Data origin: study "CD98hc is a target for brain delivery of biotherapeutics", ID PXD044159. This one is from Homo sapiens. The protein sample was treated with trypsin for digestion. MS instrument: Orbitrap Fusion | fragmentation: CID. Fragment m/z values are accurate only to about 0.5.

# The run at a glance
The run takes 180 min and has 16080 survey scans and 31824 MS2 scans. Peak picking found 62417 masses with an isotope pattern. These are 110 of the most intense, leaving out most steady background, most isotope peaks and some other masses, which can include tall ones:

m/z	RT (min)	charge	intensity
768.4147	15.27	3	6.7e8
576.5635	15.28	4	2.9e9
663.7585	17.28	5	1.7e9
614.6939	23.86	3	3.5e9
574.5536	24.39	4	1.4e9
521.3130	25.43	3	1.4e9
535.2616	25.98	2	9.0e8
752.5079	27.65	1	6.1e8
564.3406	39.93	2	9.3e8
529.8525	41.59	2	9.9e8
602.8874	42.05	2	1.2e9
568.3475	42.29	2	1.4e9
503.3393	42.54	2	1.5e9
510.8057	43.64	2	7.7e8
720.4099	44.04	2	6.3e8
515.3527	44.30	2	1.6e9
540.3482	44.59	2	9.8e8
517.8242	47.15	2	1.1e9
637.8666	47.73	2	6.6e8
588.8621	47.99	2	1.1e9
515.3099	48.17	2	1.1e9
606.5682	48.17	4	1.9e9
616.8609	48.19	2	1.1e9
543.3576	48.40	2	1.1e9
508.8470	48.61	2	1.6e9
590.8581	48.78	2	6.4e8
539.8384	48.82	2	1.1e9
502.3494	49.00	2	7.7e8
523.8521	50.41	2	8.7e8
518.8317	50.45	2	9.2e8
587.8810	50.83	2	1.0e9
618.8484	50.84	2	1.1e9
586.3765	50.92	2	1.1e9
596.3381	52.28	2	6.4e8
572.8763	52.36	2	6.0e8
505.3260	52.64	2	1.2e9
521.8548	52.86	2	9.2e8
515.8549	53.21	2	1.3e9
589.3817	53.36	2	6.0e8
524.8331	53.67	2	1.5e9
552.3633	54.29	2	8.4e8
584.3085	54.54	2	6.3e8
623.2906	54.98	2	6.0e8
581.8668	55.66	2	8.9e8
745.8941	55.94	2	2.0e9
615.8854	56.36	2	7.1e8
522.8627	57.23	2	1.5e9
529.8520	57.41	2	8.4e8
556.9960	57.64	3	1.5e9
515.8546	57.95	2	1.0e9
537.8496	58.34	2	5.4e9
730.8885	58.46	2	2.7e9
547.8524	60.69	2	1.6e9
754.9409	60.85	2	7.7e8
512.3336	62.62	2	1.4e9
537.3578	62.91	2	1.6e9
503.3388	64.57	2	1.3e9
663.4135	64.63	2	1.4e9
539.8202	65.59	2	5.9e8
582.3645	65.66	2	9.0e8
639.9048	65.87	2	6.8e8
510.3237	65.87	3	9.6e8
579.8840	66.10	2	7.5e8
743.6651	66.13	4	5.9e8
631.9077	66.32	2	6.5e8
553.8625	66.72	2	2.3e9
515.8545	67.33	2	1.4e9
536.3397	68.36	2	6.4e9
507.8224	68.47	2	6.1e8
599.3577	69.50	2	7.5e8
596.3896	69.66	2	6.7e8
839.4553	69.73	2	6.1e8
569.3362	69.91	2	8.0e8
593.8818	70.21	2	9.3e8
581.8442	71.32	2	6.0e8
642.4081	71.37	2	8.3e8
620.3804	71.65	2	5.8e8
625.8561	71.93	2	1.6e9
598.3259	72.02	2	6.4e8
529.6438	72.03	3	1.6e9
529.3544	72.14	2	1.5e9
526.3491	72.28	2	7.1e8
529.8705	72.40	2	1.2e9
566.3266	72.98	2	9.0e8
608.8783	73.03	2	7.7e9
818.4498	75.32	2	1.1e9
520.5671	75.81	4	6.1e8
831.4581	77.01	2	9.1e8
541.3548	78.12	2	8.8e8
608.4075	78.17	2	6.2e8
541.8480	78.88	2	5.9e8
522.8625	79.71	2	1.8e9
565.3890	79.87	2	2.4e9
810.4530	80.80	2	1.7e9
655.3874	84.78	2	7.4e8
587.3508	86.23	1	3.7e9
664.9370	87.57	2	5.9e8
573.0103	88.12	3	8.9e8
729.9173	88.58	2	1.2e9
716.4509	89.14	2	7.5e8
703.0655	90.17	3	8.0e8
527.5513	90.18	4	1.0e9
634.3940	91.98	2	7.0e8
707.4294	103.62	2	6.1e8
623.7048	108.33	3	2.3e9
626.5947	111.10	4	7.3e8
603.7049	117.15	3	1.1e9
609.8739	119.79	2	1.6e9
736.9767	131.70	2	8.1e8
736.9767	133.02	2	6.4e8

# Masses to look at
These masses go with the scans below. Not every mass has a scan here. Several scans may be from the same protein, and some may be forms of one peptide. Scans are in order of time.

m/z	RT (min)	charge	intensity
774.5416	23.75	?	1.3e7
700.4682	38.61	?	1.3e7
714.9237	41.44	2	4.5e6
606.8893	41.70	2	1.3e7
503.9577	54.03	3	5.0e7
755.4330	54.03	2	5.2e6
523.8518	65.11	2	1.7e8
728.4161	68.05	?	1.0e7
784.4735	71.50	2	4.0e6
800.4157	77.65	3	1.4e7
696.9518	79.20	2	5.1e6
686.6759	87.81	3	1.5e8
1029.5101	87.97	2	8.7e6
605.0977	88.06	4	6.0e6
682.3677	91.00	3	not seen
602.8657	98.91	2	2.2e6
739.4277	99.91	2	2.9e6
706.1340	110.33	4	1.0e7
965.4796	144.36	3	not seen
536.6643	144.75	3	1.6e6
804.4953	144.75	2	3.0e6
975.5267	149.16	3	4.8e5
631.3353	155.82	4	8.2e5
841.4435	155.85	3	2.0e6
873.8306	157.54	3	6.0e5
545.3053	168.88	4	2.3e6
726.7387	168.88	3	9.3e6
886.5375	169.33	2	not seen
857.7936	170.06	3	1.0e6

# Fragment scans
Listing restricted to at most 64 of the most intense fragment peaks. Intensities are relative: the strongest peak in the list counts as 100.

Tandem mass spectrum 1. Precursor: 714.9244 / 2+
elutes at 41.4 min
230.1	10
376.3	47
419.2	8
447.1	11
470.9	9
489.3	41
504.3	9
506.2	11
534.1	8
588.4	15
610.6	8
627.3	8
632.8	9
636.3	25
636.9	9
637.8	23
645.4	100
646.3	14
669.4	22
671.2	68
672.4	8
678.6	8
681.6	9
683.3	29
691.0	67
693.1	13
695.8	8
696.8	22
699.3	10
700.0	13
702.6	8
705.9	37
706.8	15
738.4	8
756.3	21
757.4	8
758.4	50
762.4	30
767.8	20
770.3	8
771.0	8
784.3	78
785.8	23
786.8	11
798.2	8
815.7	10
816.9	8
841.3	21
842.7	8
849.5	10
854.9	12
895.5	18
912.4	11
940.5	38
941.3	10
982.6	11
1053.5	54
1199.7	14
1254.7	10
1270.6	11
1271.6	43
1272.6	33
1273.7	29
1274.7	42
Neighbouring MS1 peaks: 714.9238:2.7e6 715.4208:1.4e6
Best candidate: (tmt)-GC(cam)SHIGVLK(tmt)
Certainty: near certain
Alternatives: none in contention
From: Patatin-like phospholipase domain-containing protein 6 (PNPLA6, Q8IY17)
Annotated peaks:
- 376.3: y1
- 489.3: y2
- 588.4: y3
- 645.4: y4
- 758.4: y5
- 895.5: y6
- 982.6: y7
- 447.1: b2
- 534.1: b3
- 671.2: b4
- 784.3: b5
- 841.3: b6
- 940.5: b7
- 470.9: b7(2+)
- 1053.5: b8
- 627.3: y4-H2O
- 419.2: a2
- 506.2: a3
- 756.3: a5
- 912.4: a7
- 705.9: precursor-H2O(2+)
- 646.3: y4+i
- 672.4: b4+i
- 941.3: b7+i

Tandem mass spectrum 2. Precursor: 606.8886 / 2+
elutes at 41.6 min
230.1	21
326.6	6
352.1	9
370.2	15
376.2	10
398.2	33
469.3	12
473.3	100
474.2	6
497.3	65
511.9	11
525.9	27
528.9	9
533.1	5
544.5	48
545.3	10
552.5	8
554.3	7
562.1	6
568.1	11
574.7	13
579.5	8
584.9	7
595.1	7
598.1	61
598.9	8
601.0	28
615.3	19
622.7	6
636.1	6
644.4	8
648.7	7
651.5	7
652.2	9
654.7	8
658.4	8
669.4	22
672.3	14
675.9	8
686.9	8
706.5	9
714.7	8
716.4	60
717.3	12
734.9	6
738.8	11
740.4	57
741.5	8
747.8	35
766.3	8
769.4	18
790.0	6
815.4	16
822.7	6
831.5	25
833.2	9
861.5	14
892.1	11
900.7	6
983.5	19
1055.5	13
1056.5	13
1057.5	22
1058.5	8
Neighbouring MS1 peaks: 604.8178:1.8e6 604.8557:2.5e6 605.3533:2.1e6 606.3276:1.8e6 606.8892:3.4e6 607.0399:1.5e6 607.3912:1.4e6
Best candidate: (tmt)-PAVTAAPK(tmt)
Certainty: near certain
Alternatives: none in contention
From: Alpha-crystallin B chain (CRYAB, P02511)
Annotated peaks:
- 376.2: y1
- 473.3: y2
- 544.5: y3
- 615.3: y4
- 716.4: y5
- 815.4: y6
- 398.2: b2
- 497.3: b3
- 669.4: b5
- 740.4: b6
- 651.5: b5-H2O
- 370.2: a2
- 469.3: a3
- 598.1: precursor-H2O(2+)
- 474.2: y2+i
- 717.3: y5+i
- 741.5: b6+i

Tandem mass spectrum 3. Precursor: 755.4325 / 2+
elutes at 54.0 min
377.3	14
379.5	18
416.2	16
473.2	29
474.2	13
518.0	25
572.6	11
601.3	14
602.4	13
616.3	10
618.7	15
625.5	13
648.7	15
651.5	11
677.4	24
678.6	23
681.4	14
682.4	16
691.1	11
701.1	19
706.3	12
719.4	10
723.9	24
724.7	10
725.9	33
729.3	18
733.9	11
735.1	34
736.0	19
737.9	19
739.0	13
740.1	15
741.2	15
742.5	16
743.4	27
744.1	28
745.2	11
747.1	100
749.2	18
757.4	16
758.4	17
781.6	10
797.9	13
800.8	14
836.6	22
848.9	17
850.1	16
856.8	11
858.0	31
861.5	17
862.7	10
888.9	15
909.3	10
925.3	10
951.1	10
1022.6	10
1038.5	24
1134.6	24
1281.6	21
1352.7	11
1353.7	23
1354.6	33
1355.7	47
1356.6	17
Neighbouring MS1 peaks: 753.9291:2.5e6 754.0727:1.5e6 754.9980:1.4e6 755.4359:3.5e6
Best candidate: (tmt)-FFGGDRGAPK(tmt)
Certainty: very likely
Alternatives: none in contention
From: Myelin basic protein (MBP, P02686)
Annotated peaks:
- 473.2: y2
- 601.3: y4
- 757.4: y5
- 379.5: y5(2+)
- 377.3: b1
- 909.3: b6
- 1134.6: b9

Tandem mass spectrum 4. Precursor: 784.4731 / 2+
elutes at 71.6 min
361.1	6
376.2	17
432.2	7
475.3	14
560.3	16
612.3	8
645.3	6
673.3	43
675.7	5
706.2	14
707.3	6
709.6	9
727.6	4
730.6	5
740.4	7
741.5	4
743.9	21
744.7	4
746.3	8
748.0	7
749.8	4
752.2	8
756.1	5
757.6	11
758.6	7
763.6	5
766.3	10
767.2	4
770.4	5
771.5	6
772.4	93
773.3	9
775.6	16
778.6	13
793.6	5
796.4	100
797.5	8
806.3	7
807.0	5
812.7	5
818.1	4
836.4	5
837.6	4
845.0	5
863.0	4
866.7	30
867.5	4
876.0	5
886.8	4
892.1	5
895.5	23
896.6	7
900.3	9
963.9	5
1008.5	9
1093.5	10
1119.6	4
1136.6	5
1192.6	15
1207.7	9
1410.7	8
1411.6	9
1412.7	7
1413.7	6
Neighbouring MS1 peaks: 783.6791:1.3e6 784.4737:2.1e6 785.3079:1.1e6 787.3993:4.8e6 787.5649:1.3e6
Best candidate: (tmt)-MAQLVPSHVK(tmt)
Certainty: near certain
Alternatives: none in contention
From: Epoxide hydrolase 1 (EPHX1, P07099)
Annotated peaks:
- 376.2: y1
- 475.3: y2
- 612.3: y3
- 796.4: y5
- 895.5: y6
- 1008.5: y7
- 1136.6: y8
- 1207.7: y9
- 361.1: b1
- 432.2: b2
- 560.3: b3
- 673.3: b4
- 772.4: b5
- 1093.5: b8
- 1192.6: b9
- 1119.6: y8-NH3
- 645.3: a4
- 775.6: precursor-H2O(2+)
- 773.3: b5+i
- 797.5: y5+i
- 896.6: y6+i

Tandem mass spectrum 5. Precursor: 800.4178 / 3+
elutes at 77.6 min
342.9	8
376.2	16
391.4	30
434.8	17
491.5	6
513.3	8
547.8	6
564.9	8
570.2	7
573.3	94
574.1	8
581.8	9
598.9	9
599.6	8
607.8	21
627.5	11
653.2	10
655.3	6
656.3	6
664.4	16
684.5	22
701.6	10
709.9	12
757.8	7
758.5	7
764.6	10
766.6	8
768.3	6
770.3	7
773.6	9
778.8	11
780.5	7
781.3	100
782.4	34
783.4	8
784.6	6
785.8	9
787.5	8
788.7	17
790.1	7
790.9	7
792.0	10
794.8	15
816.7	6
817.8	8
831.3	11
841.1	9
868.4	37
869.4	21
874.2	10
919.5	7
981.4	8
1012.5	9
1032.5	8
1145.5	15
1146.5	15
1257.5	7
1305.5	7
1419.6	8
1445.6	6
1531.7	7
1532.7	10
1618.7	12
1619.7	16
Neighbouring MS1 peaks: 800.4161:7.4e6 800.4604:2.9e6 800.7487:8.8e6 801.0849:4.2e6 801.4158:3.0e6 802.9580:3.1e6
Best candidate: (tmt)-VNNGGC(cam)SNLC(cam)LLSPGGGHK(tmt)
Certainty: near certain
Alternatives: none in contention
From: Prolow-density lipoprotein receptor-related protein 1 (LRP1, Q07954)
Annotated peaks:
- 376.2: y1
- 513.3: y2
- 570.2: y3
- 781.3: y6
- 391.4: y6(2+)
- 868.4: y7
- 434.8: y7(2+)
- 981.4: y8
- 491.5: y8(2+)
- 547.8: y9(2+)
- 831.3: b6
- 1032.5: b8
- 1145.5: b9
- 573.3: b9(2+)
- 1305.5: b10
- 709.9: b11(2+)
- 1531.7: b12
- 766.6: b12(2+)
- 1618.7: b13
- 1012.5: b18(2+)
- 627.5: y4 or y10(2+)
- 653.2: b10(2+) or y17(3+)
- 684.5: y11(2+) or y5
- 782.4: y6+i
- 869.4: y7+i

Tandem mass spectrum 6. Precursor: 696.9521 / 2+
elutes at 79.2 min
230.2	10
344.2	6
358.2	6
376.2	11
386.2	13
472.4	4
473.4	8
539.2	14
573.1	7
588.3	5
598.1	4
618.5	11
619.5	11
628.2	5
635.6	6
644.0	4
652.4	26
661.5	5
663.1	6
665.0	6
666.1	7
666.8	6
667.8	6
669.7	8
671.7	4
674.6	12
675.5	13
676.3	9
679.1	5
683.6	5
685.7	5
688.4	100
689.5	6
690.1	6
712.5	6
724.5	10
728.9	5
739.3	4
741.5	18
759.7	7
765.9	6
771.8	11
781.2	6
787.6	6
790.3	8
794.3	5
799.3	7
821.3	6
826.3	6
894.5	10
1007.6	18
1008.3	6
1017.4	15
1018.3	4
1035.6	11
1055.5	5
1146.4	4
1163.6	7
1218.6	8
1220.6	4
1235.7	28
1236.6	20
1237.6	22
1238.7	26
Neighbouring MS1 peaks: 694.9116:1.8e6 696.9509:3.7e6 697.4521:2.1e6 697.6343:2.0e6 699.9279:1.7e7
Best candidate: (tmt)-RLIELYK(tmt)
Certainty: near certain
Alternatives: none in contention
From: Transaldolase (TALDO1, P37837)
Annotated peaks:
- 376.2: y1
- 539.2: y2
- 652.4: y3
- 894.5: y5
- 1007.6: y6
- 386.2: b1
- 741.5: b4
- 688.4: precursor-H2O(2+)

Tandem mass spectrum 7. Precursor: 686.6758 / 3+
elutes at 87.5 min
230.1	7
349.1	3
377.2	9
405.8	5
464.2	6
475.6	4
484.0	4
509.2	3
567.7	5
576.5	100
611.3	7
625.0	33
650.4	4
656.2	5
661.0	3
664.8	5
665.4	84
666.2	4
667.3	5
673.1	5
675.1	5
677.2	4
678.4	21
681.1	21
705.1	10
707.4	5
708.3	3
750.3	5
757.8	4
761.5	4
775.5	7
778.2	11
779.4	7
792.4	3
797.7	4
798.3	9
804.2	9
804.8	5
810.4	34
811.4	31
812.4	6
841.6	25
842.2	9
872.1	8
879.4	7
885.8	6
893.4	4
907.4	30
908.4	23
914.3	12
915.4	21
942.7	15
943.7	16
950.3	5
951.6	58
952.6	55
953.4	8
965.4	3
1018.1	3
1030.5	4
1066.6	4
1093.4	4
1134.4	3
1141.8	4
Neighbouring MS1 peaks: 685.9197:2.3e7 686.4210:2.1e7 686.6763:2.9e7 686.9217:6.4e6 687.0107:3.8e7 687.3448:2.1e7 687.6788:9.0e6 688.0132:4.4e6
Best candidate: (tmt)-FSWGAEGQRPGFGYGGR
Certainty: near certain
Alternatives: none in contention
From: Myelin basic protein (MBP, P02686)
Annotated peaks:
- 509.2: y5
- 656.2: y6
- 810.4: y8
- 405.8: y8(2+)
- 484.0: y9(2+)
- 576.5: y11(2+)
- 705.1: y14(2+)
- 798.3: y15(2+)
- 841.6: y16(2+)
- 377.2: b1
- 464.2: b2
- 650.4: b3
- 707.4: b4
- 778.2: b5
- 907.4: b6
- 625.0: b9(2+)
- 775.5: b12(2+)
- 804.2: b13(2+)
- 914.3: b15(2+)
- 942.7: b16(2+)
- 349.1: a1
- 681.1: precursor-H2O(3+)
- 779.4: b5+i

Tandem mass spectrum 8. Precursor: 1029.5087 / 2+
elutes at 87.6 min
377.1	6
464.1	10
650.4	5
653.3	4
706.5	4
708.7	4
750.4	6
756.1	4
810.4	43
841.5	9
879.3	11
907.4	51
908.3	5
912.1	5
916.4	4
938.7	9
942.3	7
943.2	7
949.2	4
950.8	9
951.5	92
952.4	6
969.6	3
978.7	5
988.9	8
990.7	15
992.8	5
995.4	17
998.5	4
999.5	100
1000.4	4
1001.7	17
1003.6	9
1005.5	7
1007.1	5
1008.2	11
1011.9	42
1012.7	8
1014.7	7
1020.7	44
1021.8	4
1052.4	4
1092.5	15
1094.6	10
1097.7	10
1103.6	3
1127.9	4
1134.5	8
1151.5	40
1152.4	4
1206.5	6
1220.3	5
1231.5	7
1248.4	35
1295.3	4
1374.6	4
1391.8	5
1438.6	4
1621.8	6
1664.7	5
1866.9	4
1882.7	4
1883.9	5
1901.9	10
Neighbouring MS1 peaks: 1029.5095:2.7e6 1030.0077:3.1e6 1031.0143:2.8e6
Same neutral mass as scan 7, in a different charge state and at about the same time. The peaks in common include scan 7's b1, b2, b3, b6, y8 and y16(2+).
Best candidate: (tmt)-FSWGAEGQRPGFGYGGR
Certainty: near certain
Alternatives: none in contention
From: Myelin basic protein (MBP, P02686)
Annotated peaks:
- 810.4: y8
- 1094.6: y10
- 1151.5: y11
- 841.5: y16(2+)
- 377.1: b1
- 464.1: b2
- 650.4: b3
- 907.4: b6
- 1092.5: b8
- 1248.4: b9
- 1883.9: b16
- 1134.5: y11-NH3
- 1664.7: y16-NH3
- 1231.5: b9-NH3
- 1866.9: b16-NH3
- 750.4: a5
- 879.3: a6
- 1374.6: a11
- 1020.7: precursor-H2O(2+)
- 908.3: b6+i
- 1152.4: y11+i

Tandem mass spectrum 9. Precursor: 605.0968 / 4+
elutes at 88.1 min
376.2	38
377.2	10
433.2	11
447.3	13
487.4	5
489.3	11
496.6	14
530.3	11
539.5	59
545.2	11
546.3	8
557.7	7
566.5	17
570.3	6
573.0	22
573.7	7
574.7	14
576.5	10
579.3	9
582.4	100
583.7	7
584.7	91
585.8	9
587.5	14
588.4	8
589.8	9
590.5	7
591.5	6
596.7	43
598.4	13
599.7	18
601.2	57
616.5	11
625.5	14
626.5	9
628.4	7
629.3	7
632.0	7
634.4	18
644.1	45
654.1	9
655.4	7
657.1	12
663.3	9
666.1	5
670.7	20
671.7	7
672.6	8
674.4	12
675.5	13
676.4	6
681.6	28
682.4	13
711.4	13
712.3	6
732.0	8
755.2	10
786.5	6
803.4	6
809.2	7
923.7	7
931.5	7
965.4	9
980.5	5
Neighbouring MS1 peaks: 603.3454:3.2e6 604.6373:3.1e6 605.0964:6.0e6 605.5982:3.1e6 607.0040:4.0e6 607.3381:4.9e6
Best candidate: no confident match

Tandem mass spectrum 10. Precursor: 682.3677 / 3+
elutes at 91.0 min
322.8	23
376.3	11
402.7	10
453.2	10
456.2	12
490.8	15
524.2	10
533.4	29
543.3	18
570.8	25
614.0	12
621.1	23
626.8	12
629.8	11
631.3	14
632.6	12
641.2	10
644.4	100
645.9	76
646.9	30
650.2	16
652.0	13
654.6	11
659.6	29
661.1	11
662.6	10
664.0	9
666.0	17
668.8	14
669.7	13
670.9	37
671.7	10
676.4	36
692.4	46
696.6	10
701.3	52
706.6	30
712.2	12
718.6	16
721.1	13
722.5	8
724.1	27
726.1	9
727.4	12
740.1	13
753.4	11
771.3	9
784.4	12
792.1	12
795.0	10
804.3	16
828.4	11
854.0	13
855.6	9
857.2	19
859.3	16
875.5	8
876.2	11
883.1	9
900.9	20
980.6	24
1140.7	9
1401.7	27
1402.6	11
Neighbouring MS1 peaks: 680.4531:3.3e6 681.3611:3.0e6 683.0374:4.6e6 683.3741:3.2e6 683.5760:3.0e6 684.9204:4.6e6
Best candidate: (tmt)-LLSPSGPVC(cam)TC(cam)PNGK(tmt)
Certainty: near certain
Alternatives: none in contention
From: Prolow-density lipoprotein receptor-related protein 1 (LRP1, Q07954)
Annotated peaks:
- 376.3: y1
- 644.4: y4
- 322.8: y4(2+)
- 804.3: y5
- 402.7: y5(2+)
- 453.2: y6(2+)
- 533.4: y7(2+)
- 631.3: y9(2+)
- 456.2: b2
- 543.3: b3
- 727.4: b5
- 784.4: b6
- 980.6: b8
- 490.8: b8(2+)
- 1140.7: b9
- 570.8: b9(2+)
- 1401.7: b11
- 701.3: b11(2+)
- 692.4: b11-H2O(2+)
- 676.4: precursor-H2O(3+)
- 1402.6: b11+i

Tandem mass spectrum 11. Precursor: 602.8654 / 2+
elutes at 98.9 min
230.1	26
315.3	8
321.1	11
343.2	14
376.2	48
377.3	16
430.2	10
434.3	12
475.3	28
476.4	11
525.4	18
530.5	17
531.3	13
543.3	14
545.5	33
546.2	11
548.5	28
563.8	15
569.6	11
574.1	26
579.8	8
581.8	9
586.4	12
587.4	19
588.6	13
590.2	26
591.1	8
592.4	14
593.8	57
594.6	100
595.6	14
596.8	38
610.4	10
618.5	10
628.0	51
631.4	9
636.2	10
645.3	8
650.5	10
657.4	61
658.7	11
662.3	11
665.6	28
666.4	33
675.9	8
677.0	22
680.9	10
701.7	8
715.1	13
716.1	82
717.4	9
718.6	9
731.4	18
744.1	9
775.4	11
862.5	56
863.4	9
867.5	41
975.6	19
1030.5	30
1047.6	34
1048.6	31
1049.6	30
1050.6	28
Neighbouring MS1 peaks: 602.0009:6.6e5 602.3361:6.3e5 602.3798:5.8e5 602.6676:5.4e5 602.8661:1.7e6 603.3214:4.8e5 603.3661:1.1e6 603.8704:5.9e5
Best candidate: (tmt)-LSLNPIYR
Certainty: near certain
Alternatives: none in contention
From: Rho GTPase-activating protein 6 (ARHGAP6, O43182)
Annotated peaks:
- 662.3: y5
- 775.4: y6
- 862.5: y7
- 343.2: b1
- 430.2: b2
- 543.3: b3
- 657.4: b4
- 867.5: b6
- 1030.5: b7
- 321.1: y2-NH3
- 525.4: b3-H2O
- 315.3: a1
- 593.8: precursor-H2O(2+)
- 863.4: y7+i

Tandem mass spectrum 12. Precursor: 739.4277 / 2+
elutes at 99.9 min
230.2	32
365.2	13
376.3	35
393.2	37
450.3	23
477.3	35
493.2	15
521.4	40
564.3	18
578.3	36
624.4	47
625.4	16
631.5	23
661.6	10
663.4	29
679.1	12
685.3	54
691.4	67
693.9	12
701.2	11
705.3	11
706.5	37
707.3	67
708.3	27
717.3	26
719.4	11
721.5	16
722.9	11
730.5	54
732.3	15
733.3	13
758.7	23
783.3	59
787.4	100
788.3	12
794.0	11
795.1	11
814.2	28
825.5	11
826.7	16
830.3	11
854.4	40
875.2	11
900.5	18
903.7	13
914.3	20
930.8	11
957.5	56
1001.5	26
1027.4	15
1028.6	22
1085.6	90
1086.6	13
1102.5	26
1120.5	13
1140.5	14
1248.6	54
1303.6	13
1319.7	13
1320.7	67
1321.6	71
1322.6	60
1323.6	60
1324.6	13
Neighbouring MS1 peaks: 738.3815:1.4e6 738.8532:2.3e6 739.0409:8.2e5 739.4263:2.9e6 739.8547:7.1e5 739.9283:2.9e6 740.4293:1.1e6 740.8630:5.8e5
Best candidate: (tmt)-YGAGIYFTK(tmt)
Certainty: near certain
Alternatives: none in contention
From: Protein mono-ADP-ribosyltransferase PARP9 (PARP9, Q8IXQ6)
Annotated peaks:
- 376.3: y1
- 477.3: y2
- 624.4: y3
- 787.4: y4
- 900.5: y5
- 957.5: y6
- 1028.6: y7
- 1085.6: y8
- 393.2: b1
- 450.3: b2
- 521.4: b3
- 578.3: b4
- 691.4: b5
- 854.4: b6
- 1001.5: b7
- 1102.5: b8
- 365.2: a1
- 493.2: a3
- 730.5: precursor-H2O(2+)
- 625.4: y3+i
- 788.3: y4+i
- 1086.6: y8+i

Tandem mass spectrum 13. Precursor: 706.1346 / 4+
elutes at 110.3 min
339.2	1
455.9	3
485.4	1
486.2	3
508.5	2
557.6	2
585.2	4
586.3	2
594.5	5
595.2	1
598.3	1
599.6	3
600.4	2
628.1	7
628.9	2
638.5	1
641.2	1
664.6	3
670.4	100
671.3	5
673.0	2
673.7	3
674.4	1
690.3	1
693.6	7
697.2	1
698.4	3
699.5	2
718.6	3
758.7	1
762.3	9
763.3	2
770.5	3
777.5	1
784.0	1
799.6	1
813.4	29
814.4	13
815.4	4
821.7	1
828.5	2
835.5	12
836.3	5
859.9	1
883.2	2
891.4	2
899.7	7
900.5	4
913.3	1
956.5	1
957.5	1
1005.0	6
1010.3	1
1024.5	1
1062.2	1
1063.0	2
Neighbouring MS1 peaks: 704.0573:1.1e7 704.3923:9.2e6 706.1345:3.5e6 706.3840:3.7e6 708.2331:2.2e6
Best candidate: (tmt)-NAAVIDPLQFHMGVERPGVTNVAR as its M+1 isotope
Certainty: toss-up
Alternatives: (tmt)-NAAVIDPLQFHMGVERPGVTN(deam)VAR (long shot)
From: Ribosomal protein S6 kinase alpha-5 (RPS6KA5, O75582), if the peptide is right
Annotated peaks under the best match:
- 628.1: y12(2+)
- 762.3: y14(2+)
- 835.5: y15(2+)
- 486.2: b3
- 585.2: b4
- 813.4: y8 or b6
- 586.3: b4+i

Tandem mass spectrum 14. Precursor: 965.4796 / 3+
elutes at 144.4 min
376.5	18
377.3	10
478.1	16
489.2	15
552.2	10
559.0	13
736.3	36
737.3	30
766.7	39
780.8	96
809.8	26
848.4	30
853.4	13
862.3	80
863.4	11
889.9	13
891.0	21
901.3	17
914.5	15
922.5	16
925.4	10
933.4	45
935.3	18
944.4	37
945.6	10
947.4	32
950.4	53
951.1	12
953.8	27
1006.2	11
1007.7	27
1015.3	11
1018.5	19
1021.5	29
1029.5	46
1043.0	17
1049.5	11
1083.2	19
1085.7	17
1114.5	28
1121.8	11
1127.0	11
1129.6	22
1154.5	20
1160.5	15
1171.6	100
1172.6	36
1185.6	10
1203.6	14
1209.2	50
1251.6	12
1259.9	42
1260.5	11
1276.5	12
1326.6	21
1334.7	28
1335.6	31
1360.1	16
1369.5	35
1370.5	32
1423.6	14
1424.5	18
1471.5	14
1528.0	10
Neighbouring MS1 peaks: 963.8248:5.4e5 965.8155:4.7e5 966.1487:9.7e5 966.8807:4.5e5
Best candidate: (tmt)-FTPPLEDSC(cam)FHYGFNSNYLK(tmt)
Certainty: near certain
Alternatives: none in contention
From: Epoxide hydrolase 1 (EPHX1, P07099)
Annotated peaks:
- 489.2: y2
- 1114.5: y7
- 1171.6: y8
- 1334.7: y9
- 736.3: y10(2+)
- 809.8: y11(2+)
- 889.9: y12(2+)
- 933.4: y13(2+)
- 1160.5: y17(2+)
- 1209.2: y18(2+)
- 1259.9: y19(2+)
- 914.5: b6
- 1029.5: b7
- 1276.5: b9
- 1423.6: b10
- 780.8: b11(2+)
- 862.3: b12(2+)
- 891.0: b13(2+)
- 1021.5: b15(2+)
- 1203.6: b18(2+)
- 1260.5: b19(2+)
- 853.4: y5 or b12-H2O(2+)
- 1172.6: y8+i

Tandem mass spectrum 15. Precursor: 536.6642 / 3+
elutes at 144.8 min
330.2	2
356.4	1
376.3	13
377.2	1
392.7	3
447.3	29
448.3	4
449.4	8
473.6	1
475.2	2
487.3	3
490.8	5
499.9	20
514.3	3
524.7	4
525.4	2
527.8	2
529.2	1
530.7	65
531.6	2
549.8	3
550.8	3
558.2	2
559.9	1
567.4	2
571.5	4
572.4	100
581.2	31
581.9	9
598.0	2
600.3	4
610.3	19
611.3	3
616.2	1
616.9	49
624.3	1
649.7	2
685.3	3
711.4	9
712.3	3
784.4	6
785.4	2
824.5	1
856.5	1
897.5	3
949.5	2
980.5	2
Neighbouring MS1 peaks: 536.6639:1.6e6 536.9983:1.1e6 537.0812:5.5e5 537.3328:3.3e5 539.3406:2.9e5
Best candidate: (tmt)-EALAAVLTYAK(tmt)
Certainty: near certain
Alternatives: none in contention
From: Protein transport protein Sec31A (SEC31A, O94979)
Annotated peaks:
- 376.3: y1
- 447.3: y2
- 610.3: y3
- 711.4: y4
- 824.5: y5
- 685.3: b5
- 784.4: b6
- 392.7: b6(2+)
- 897.5: b7
- 449.4: b7(2+)
- 499.9: b8(2+)
- 581.2: b9(2+)
- 616.9: b10(2+)
- 525.4: b3-H2O
- 490.8: b8-H2O(2+)
- 572.4: b9-H2O(2+)
- 530.7: precursor-H2O(3+)
- 377.2: y1+i
- 448.3: y2+i
- 611.3: y3+i
- 712.3: y4+i
- 785.4: b6+i

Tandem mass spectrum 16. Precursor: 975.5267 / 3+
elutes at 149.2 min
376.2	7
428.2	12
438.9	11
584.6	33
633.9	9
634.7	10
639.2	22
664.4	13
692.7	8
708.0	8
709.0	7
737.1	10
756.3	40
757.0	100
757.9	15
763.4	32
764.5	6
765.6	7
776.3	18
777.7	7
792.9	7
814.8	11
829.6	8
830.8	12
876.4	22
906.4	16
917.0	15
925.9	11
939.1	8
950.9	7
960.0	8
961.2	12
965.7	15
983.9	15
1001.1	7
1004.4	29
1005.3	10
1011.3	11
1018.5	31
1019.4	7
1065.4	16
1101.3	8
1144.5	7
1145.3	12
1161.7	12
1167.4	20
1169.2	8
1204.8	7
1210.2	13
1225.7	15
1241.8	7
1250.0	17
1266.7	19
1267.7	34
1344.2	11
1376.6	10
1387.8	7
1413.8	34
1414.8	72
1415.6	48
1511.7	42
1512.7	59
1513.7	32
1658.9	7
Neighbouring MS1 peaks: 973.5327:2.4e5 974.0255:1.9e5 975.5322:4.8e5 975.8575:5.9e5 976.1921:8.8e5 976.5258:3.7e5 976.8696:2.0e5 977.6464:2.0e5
Best candidate: (tmt)-YGTIVIQYVFPPGVQGAEHPNPGVR
Certainty: near certain
Alternatives: none in contention
From: Probable E3 ubiquitin-protein ligase DTX3 (DTX3, Q8N9I9)
Annotated peaks:
- 428.2: y4
- 639.2: y6
- 776.3: y7
- 1161.7: y11
- 1414.8: y14
- 708.0: y14(2+)
- 1511.7: y15
- 756.3: y15(2+)
- 1658.9: y16
- 829.6: y16(2+)
- 961.2: y18(2+)
- 664.4: b4
- 763.4: b5
- 876.4: b6
- 438.9: b6(2+)
- 1004.4: b7
- 1167.4: b8
- 633.9: b9(2+)
- 1413.8: b10
- 1144.5: y11-NH3
- 1266.7: b9 or y24(2+)
- 764.5: b5+i
- 1005.3: b7+i
- 1415.6: y14+i

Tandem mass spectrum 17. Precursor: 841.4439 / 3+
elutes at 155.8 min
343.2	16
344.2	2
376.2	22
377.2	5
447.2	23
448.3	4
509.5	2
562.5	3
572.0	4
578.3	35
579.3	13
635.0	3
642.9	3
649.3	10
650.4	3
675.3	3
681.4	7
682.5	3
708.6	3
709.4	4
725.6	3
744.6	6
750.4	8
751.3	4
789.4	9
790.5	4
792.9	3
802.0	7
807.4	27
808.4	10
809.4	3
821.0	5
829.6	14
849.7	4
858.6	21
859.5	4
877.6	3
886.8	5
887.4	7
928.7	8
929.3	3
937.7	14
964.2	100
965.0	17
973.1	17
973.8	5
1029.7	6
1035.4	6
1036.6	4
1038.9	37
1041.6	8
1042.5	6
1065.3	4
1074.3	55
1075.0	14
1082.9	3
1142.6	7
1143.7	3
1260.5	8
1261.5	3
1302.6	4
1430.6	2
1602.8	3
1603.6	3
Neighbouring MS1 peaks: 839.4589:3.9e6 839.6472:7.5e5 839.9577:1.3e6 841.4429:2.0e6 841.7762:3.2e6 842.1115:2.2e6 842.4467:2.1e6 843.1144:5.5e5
Best candidate: (tmt)-LPGAIC(cam)SLTC(cam)GGADIGTAMAK(tmt)
Certainty: near certain
Alternatives: none in contention
From: Alpha-aminoadipic semialdehyde dehydrogenase (ALDH7A1, P49419)
Annotated peaks:
- 376.2: y1
- 447.2: y2
- 578.3: y3
- 649.3: y4
- 750.4: y5
- 807.4: y6
- 343.2: b1
- 681.4: b5
- 1041.6: b8
- 1142.6: b9
- 1302.6: b10
- 1602.8: b14
- 802.0: b14(2+)
- 858.6: b15(2+)
- 937.7: b17(2+)
- 973.1: b18(2+)
- 1038.9: b19(2+)
- 1074.3: b20(2+)
- 642.9: b10-H2O(2+)
- 792.9: b14-H2O(2+)
- 964.2: b18-H2O(2+)
- 377.2: y1+i
- 448.3: y2+i
- 579.3: y3+i
- 650.4: y4+i
- 682.5: b5+i
- 751.3: y5+i
- 808.4: y6+i
- 1042.5: b8+i
- 1143.7: b9+i

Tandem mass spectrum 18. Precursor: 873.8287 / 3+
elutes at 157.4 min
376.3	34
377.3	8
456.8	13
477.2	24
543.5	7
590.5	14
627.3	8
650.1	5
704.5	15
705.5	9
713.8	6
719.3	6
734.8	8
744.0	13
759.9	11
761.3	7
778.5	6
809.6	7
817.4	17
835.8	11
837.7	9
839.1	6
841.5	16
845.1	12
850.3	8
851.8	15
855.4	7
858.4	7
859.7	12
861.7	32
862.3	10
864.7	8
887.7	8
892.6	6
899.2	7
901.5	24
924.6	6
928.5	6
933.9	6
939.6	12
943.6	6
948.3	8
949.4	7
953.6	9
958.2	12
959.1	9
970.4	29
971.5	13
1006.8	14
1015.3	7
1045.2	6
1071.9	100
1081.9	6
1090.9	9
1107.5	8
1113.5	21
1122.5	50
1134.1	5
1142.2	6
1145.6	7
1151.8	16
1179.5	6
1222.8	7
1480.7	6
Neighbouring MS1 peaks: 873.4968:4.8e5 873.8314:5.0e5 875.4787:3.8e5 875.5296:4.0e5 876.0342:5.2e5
Best candidate: (tmt)-SGLNQGAISTLQSSDILNLTK(tmt) as its M+1 isotope
Certainty: toss-up
Alternatives: (tmt)-SGLN(deam)QGAISTLQSSDILNLTK(tmt) (long shot); (tmt)-SGLNQ(deam)GAISTLQSSDILNLTK(tmt) (long shot)
From: E3 ubiquitin-protein ligase HECTD1 (HECTD1, Q9ULT8)
Annotated peaks under the best match:
- 376.3: y1
- 477.2: y2
- 590.5: y3
- 704.5: y4
- 817.4: y5
- 1151.8: y20(2+)
- 970.4: b8
- 744.0: b13(2+)
- 845.1: b15(2+)
- 901.5: b16(2+)
- 958.2: b17(2+)
- 1071.9: b19(2+)
- 1122.5: b20(2+)
- 953.6: b8-NH3
- 627.3: b11-H2O(2+)
- 734.8: b13-H2O(2+)
- 778.5: b14-H2O(2+)
- 835.8: b15-H2O(2+)
- 892.6: b16-H2O(2+)
- 377.3: y1+i
- 971.5: b8+i

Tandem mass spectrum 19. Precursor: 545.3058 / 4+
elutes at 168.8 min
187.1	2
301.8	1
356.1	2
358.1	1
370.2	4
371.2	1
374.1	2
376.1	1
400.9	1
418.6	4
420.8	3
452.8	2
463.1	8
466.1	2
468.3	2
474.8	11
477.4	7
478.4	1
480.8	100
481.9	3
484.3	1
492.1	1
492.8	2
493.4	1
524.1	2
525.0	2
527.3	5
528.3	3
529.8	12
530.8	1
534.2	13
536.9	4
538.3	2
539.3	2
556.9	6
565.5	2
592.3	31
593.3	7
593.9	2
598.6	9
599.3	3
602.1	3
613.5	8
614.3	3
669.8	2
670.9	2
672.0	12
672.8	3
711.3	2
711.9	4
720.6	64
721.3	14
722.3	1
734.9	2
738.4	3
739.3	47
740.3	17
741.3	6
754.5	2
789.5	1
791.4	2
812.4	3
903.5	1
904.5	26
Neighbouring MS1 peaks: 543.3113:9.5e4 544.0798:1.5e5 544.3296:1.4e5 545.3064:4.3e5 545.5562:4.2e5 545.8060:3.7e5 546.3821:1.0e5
Best candidate: (tmt)-GFSAFPFELLHTPEK(tmt)
Certainty: near certain
Alternatives: none in contention
From: Epoxide hydrolase 1 (EPHX1, P07099)
Annotated peaks:
- 420.8: y5(2+)
- 477.4: y6(2+)
- 534.2: y7(2+)
- 598.6: y8(2+)
- 672.0: y9(2+)
- 720.6: y10(2+)
- 480.8: y10(3+)
- 529.8: y11(3+)
- 592.3: b4
- 739.3: b5
- 556.9: b8(2+)
- 613.5: b9(2+)
- 738.4: b11(2+)
- 474.8: y10-H2O(3+)
- 721.3: b5-H2O
- 593.3: b4+i
- 722.3: b5-H2O+i
- 740.3: b5+i

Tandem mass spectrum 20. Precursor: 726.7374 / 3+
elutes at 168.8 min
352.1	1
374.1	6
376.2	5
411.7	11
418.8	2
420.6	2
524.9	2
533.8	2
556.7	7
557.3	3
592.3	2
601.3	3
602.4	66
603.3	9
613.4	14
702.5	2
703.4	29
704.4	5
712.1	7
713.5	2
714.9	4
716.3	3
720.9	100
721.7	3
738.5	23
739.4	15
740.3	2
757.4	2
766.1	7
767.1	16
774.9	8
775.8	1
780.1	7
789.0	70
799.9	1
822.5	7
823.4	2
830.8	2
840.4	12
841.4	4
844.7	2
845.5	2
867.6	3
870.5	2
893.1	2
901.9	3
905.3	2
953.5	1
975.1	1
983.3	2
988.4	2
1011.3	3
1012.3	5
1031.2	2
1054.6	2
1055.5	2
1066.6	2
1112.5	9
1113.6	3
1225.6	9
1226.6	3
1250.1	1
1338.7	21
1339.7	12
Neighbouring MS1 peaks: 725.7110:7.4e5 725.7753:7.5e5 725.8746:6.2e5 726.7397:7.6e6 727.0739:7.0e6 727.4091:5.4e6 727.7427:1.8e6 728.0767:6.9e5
Same neutral mass as scan 19, at another charge and at about the same time. Recurring here: scan 19's b4, b8(2+), b9(2+), b11(2+) and y5(2+).
Best candidate: (tmt)-GFSAFPFELLHTPEK(tmt)
Certainty: near certain
Alternatives: none in contention
From: Epoxide hydrolase 1 (EPHX1, P07099)
Annotated peaks:
- 376.2: y1
- 602.4: y3
- 703.4: y4
- 840.4: y5
- 420.6: y5(2+)
- 592.3: b4
- 1112.5: b8
- 556.7: b8(2+)
- 1225.6: b9
- 613.4: b9(2+)
- 1338.7: b10
- 738.5: b11(2+)
- 789.0: b12(2+)
- 901.9: b14(2+)
- 822.5: y5-H2O
- 524.9: y7-H2O(2+)
- 603.3: y3+i
- 704.4: y4+i
- 823.4: y5-H2O+i
- 841.4: y5+i
- 1113.6: b8+i
- 1226.6: b9+i
- 1339.7: b10+i

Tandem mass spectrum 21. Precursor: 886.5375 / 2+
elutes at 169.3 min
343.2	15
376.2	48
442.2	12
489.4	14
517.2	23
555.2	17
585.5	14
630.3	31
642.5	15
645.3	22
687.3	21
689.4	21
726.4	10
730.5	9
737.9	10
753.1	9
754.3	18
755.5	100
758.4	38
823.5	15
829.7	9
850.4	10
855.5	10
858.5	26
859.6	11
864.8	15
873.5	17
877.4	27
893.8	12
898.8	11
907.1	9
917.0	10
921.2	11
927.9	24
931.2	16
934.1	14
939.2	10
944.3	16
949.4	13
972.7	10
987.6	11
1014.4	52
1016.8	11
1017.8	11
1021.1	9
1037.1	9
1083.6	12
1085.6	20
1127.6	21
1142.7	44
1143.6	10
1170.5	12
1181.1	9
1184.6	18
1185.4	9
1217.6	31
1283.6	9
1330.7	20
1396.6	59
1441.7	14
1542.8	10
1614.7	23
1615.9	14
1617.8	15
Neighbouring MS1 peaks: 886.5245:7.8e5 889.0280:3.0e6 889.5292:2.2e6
Best candidate: (tmt)-TWLGPEAVSLLK(tmt)
Certainty: near certain
Alternatives: none in contention
From: Motile sperm domain-containing protein 2 (MOSPD2, Q8NHP6)
Annotated peaks:
- 376.2: y1
- 489.4: y2
- 689.4: y4
- 1085.6: y8
- 1142.7: y9
- 1441.7: y11
- 517.2: b2
- 630.3: b3
- 687.3: b4
- 1083.6: b8
- 1170.5: b9
- 1283.6: b10
- 1396.6: b11
- 877.4: precursor-H2O(2+)
- 1143.6: y9+i

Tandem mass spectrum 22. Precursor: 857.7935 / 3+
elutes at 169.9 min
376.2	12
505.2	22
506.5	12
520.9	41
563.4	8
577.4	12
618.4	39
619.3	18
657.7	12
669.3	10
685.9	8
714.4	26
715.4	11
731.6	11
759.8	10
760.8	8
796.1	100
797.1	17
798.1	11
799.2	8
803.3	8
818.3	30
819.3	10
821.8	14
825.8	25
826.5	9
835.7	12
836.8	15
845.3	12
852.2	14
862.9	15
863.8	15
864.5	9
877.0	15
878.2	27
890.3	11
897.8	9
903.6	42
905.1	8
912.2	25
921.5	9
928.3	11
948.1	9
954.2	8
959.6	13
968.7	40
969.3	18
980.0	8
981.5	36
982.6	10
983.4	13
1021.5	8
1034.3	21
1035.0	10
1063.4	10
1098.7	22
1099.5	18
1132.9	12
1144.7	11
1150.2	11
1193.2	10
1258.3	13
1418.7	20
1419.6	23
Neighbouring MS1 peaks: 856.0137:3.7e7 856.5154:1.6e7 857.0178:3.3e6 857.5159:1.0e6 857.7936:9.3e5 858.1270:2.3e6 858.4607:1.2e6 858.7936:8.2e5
Best candidate: (tmt)-GQFLIDHIC(cam)NYYSLLEK(tmt)
Certainty: near certain
Alternatives: none in contention
From: FERM domain-containing protein 3 (FRMD3, A2A2Y4)
Annotated peaks:
- 376.2: y1
- 505.2: y2
- 618.4: y3
- 731.6: y4
- 818.3: y5
- 981.5: y6
- 1144.7: y7
- 1418.7: y9
- 903.6: b6
- 520.9: b7(2+)
- 577.4: b8(2+)
- 657.7: b9(2+)
- 796.1: b11(2+)
- 1034.3: b15(2+)
- 1098.7: b16(2+)
- 968.7: b14-H2O(2+)
- 714.4: b10(2+) or y4-NH3
- 619.3: y3+i
- 819.3: y5+i
- 982.6: y6+i

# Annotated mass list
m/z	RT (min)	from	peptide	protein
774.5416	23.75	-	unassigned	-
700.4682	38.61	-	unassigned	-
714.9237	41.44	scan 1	(tmt)-GC(cam)SHIGVLK(tmt)	PNPLA6
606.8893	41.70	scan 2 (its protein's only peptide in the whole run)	(tmt)-PAVTAAPK(tmt)	CRYAB (rests on one peptide)
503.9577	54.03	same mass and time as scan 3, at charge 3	(tmt)-FFGGDRGAPK(tmt)	MBP
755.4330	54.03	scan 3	(tmt)-FFGGDRGAPK(tmt)	MBP
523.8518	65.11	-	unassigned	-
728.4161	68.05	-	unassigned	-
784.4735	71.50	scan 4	(tmt)-MAQLVPSHVK(tmt)	EPHX1
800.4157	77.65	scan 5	(tmt)-VNNGGC(cam)SNLC(cam)LLSPGGGHK(tmt)	LRP1
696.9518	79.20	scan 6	(tmt)-RLIELYK(tmt)	TALDO1
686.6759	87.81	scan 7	(tmt)-FSWGAEGQRPGFGYGGR	MBP
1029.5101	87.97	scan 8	(tmt)-FSWGAEGQRPGFGYGGR	MBP
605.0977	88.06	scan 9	unassigned	-
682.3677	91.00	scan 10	(tmt)-LLSPSGPVC(cam)TC(cam)PNGK(tmt)	LRP1
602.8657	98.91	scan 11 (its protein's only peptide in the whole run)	(tmt)-LSLNPIYR	ARHGAP6 (rests on one peptide)
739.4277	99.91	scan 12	(tmt)-YGAGIYFTK(tmt)	PARP9
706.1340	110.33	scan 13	(tmt)-NAAVIDPLQFHMGVERPGVTNVAR as its M+1 isotope (uncertain)	RPS6KA5, if the peptide is right
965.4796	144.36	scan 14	(tmt)-FTPPLEDSC(cam)FHYGFNSNYLK(tmt)	EPHX1
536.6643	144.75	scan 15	(tmt)-EALAAVLTYAK(tmt)	SEC31A
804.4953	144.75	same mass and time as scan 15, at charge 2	(tmt)-EALAAVLTYAK(tmt)	SEC31A
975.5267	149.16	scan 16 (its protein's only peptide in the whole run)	(tmt)-YGTIVIQYVFPPGVQGAEHPNPGVR	DTX3 (rests on one peptide)
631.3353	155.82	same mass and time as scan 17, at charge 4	(tmt)-LPGAIC(cam)SLTC(cam)GGADIGTAMAK(tmt)	ALDH7A1
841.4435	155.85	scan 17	(tmt)-LPGAIC(cam)SLTC(cam)GGADIGTAMAK(tmt)	ALDH7A1
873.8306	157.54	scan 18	(tmt)-SGLNQGAISTLQSSDILNLTK(tmt) as its M+1 isotope (modification uncertain)	HECTD1
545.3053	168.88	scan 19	(tmt)-GFSAFPFELLHTPEK(tmt)	EPHX1
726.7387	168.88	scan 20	(tmt)-GFSAFPFELLHTPEK(tmt)	EPHX1
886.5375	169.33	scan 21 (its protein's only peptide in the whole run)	(tmt)-TWLGPEAVSLLK(tmt)	MOSPD2 (rests on one peptide)
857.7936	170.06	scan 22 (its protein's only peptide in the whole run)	(tmt)-GQFLIDHIC(cam)NYYSLLEK(tmt)	FRMD3 (rests on one peptide)

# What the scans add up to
- Scans 3, 7 and 8: 2 peptides of Myelin basic protein (MBP, P02686). These scans cover residues 178-187 and 248-264 of its 304 residues.
- Scans 4, 14, 19 and 20: 3 peptides of Epoxide hydrolase 1 (EPHX1, P07099). These scans cover residues 72-91, 235-244 and 397-411 of its 455 residues.
- Scans 5 and 10: 2 peptides of Prolow-density lipoprotein receptor-related protein 1 (LRP1, Q07954). These scans cover residues 3296-3314 and 4161-4175 of its 4544 residues.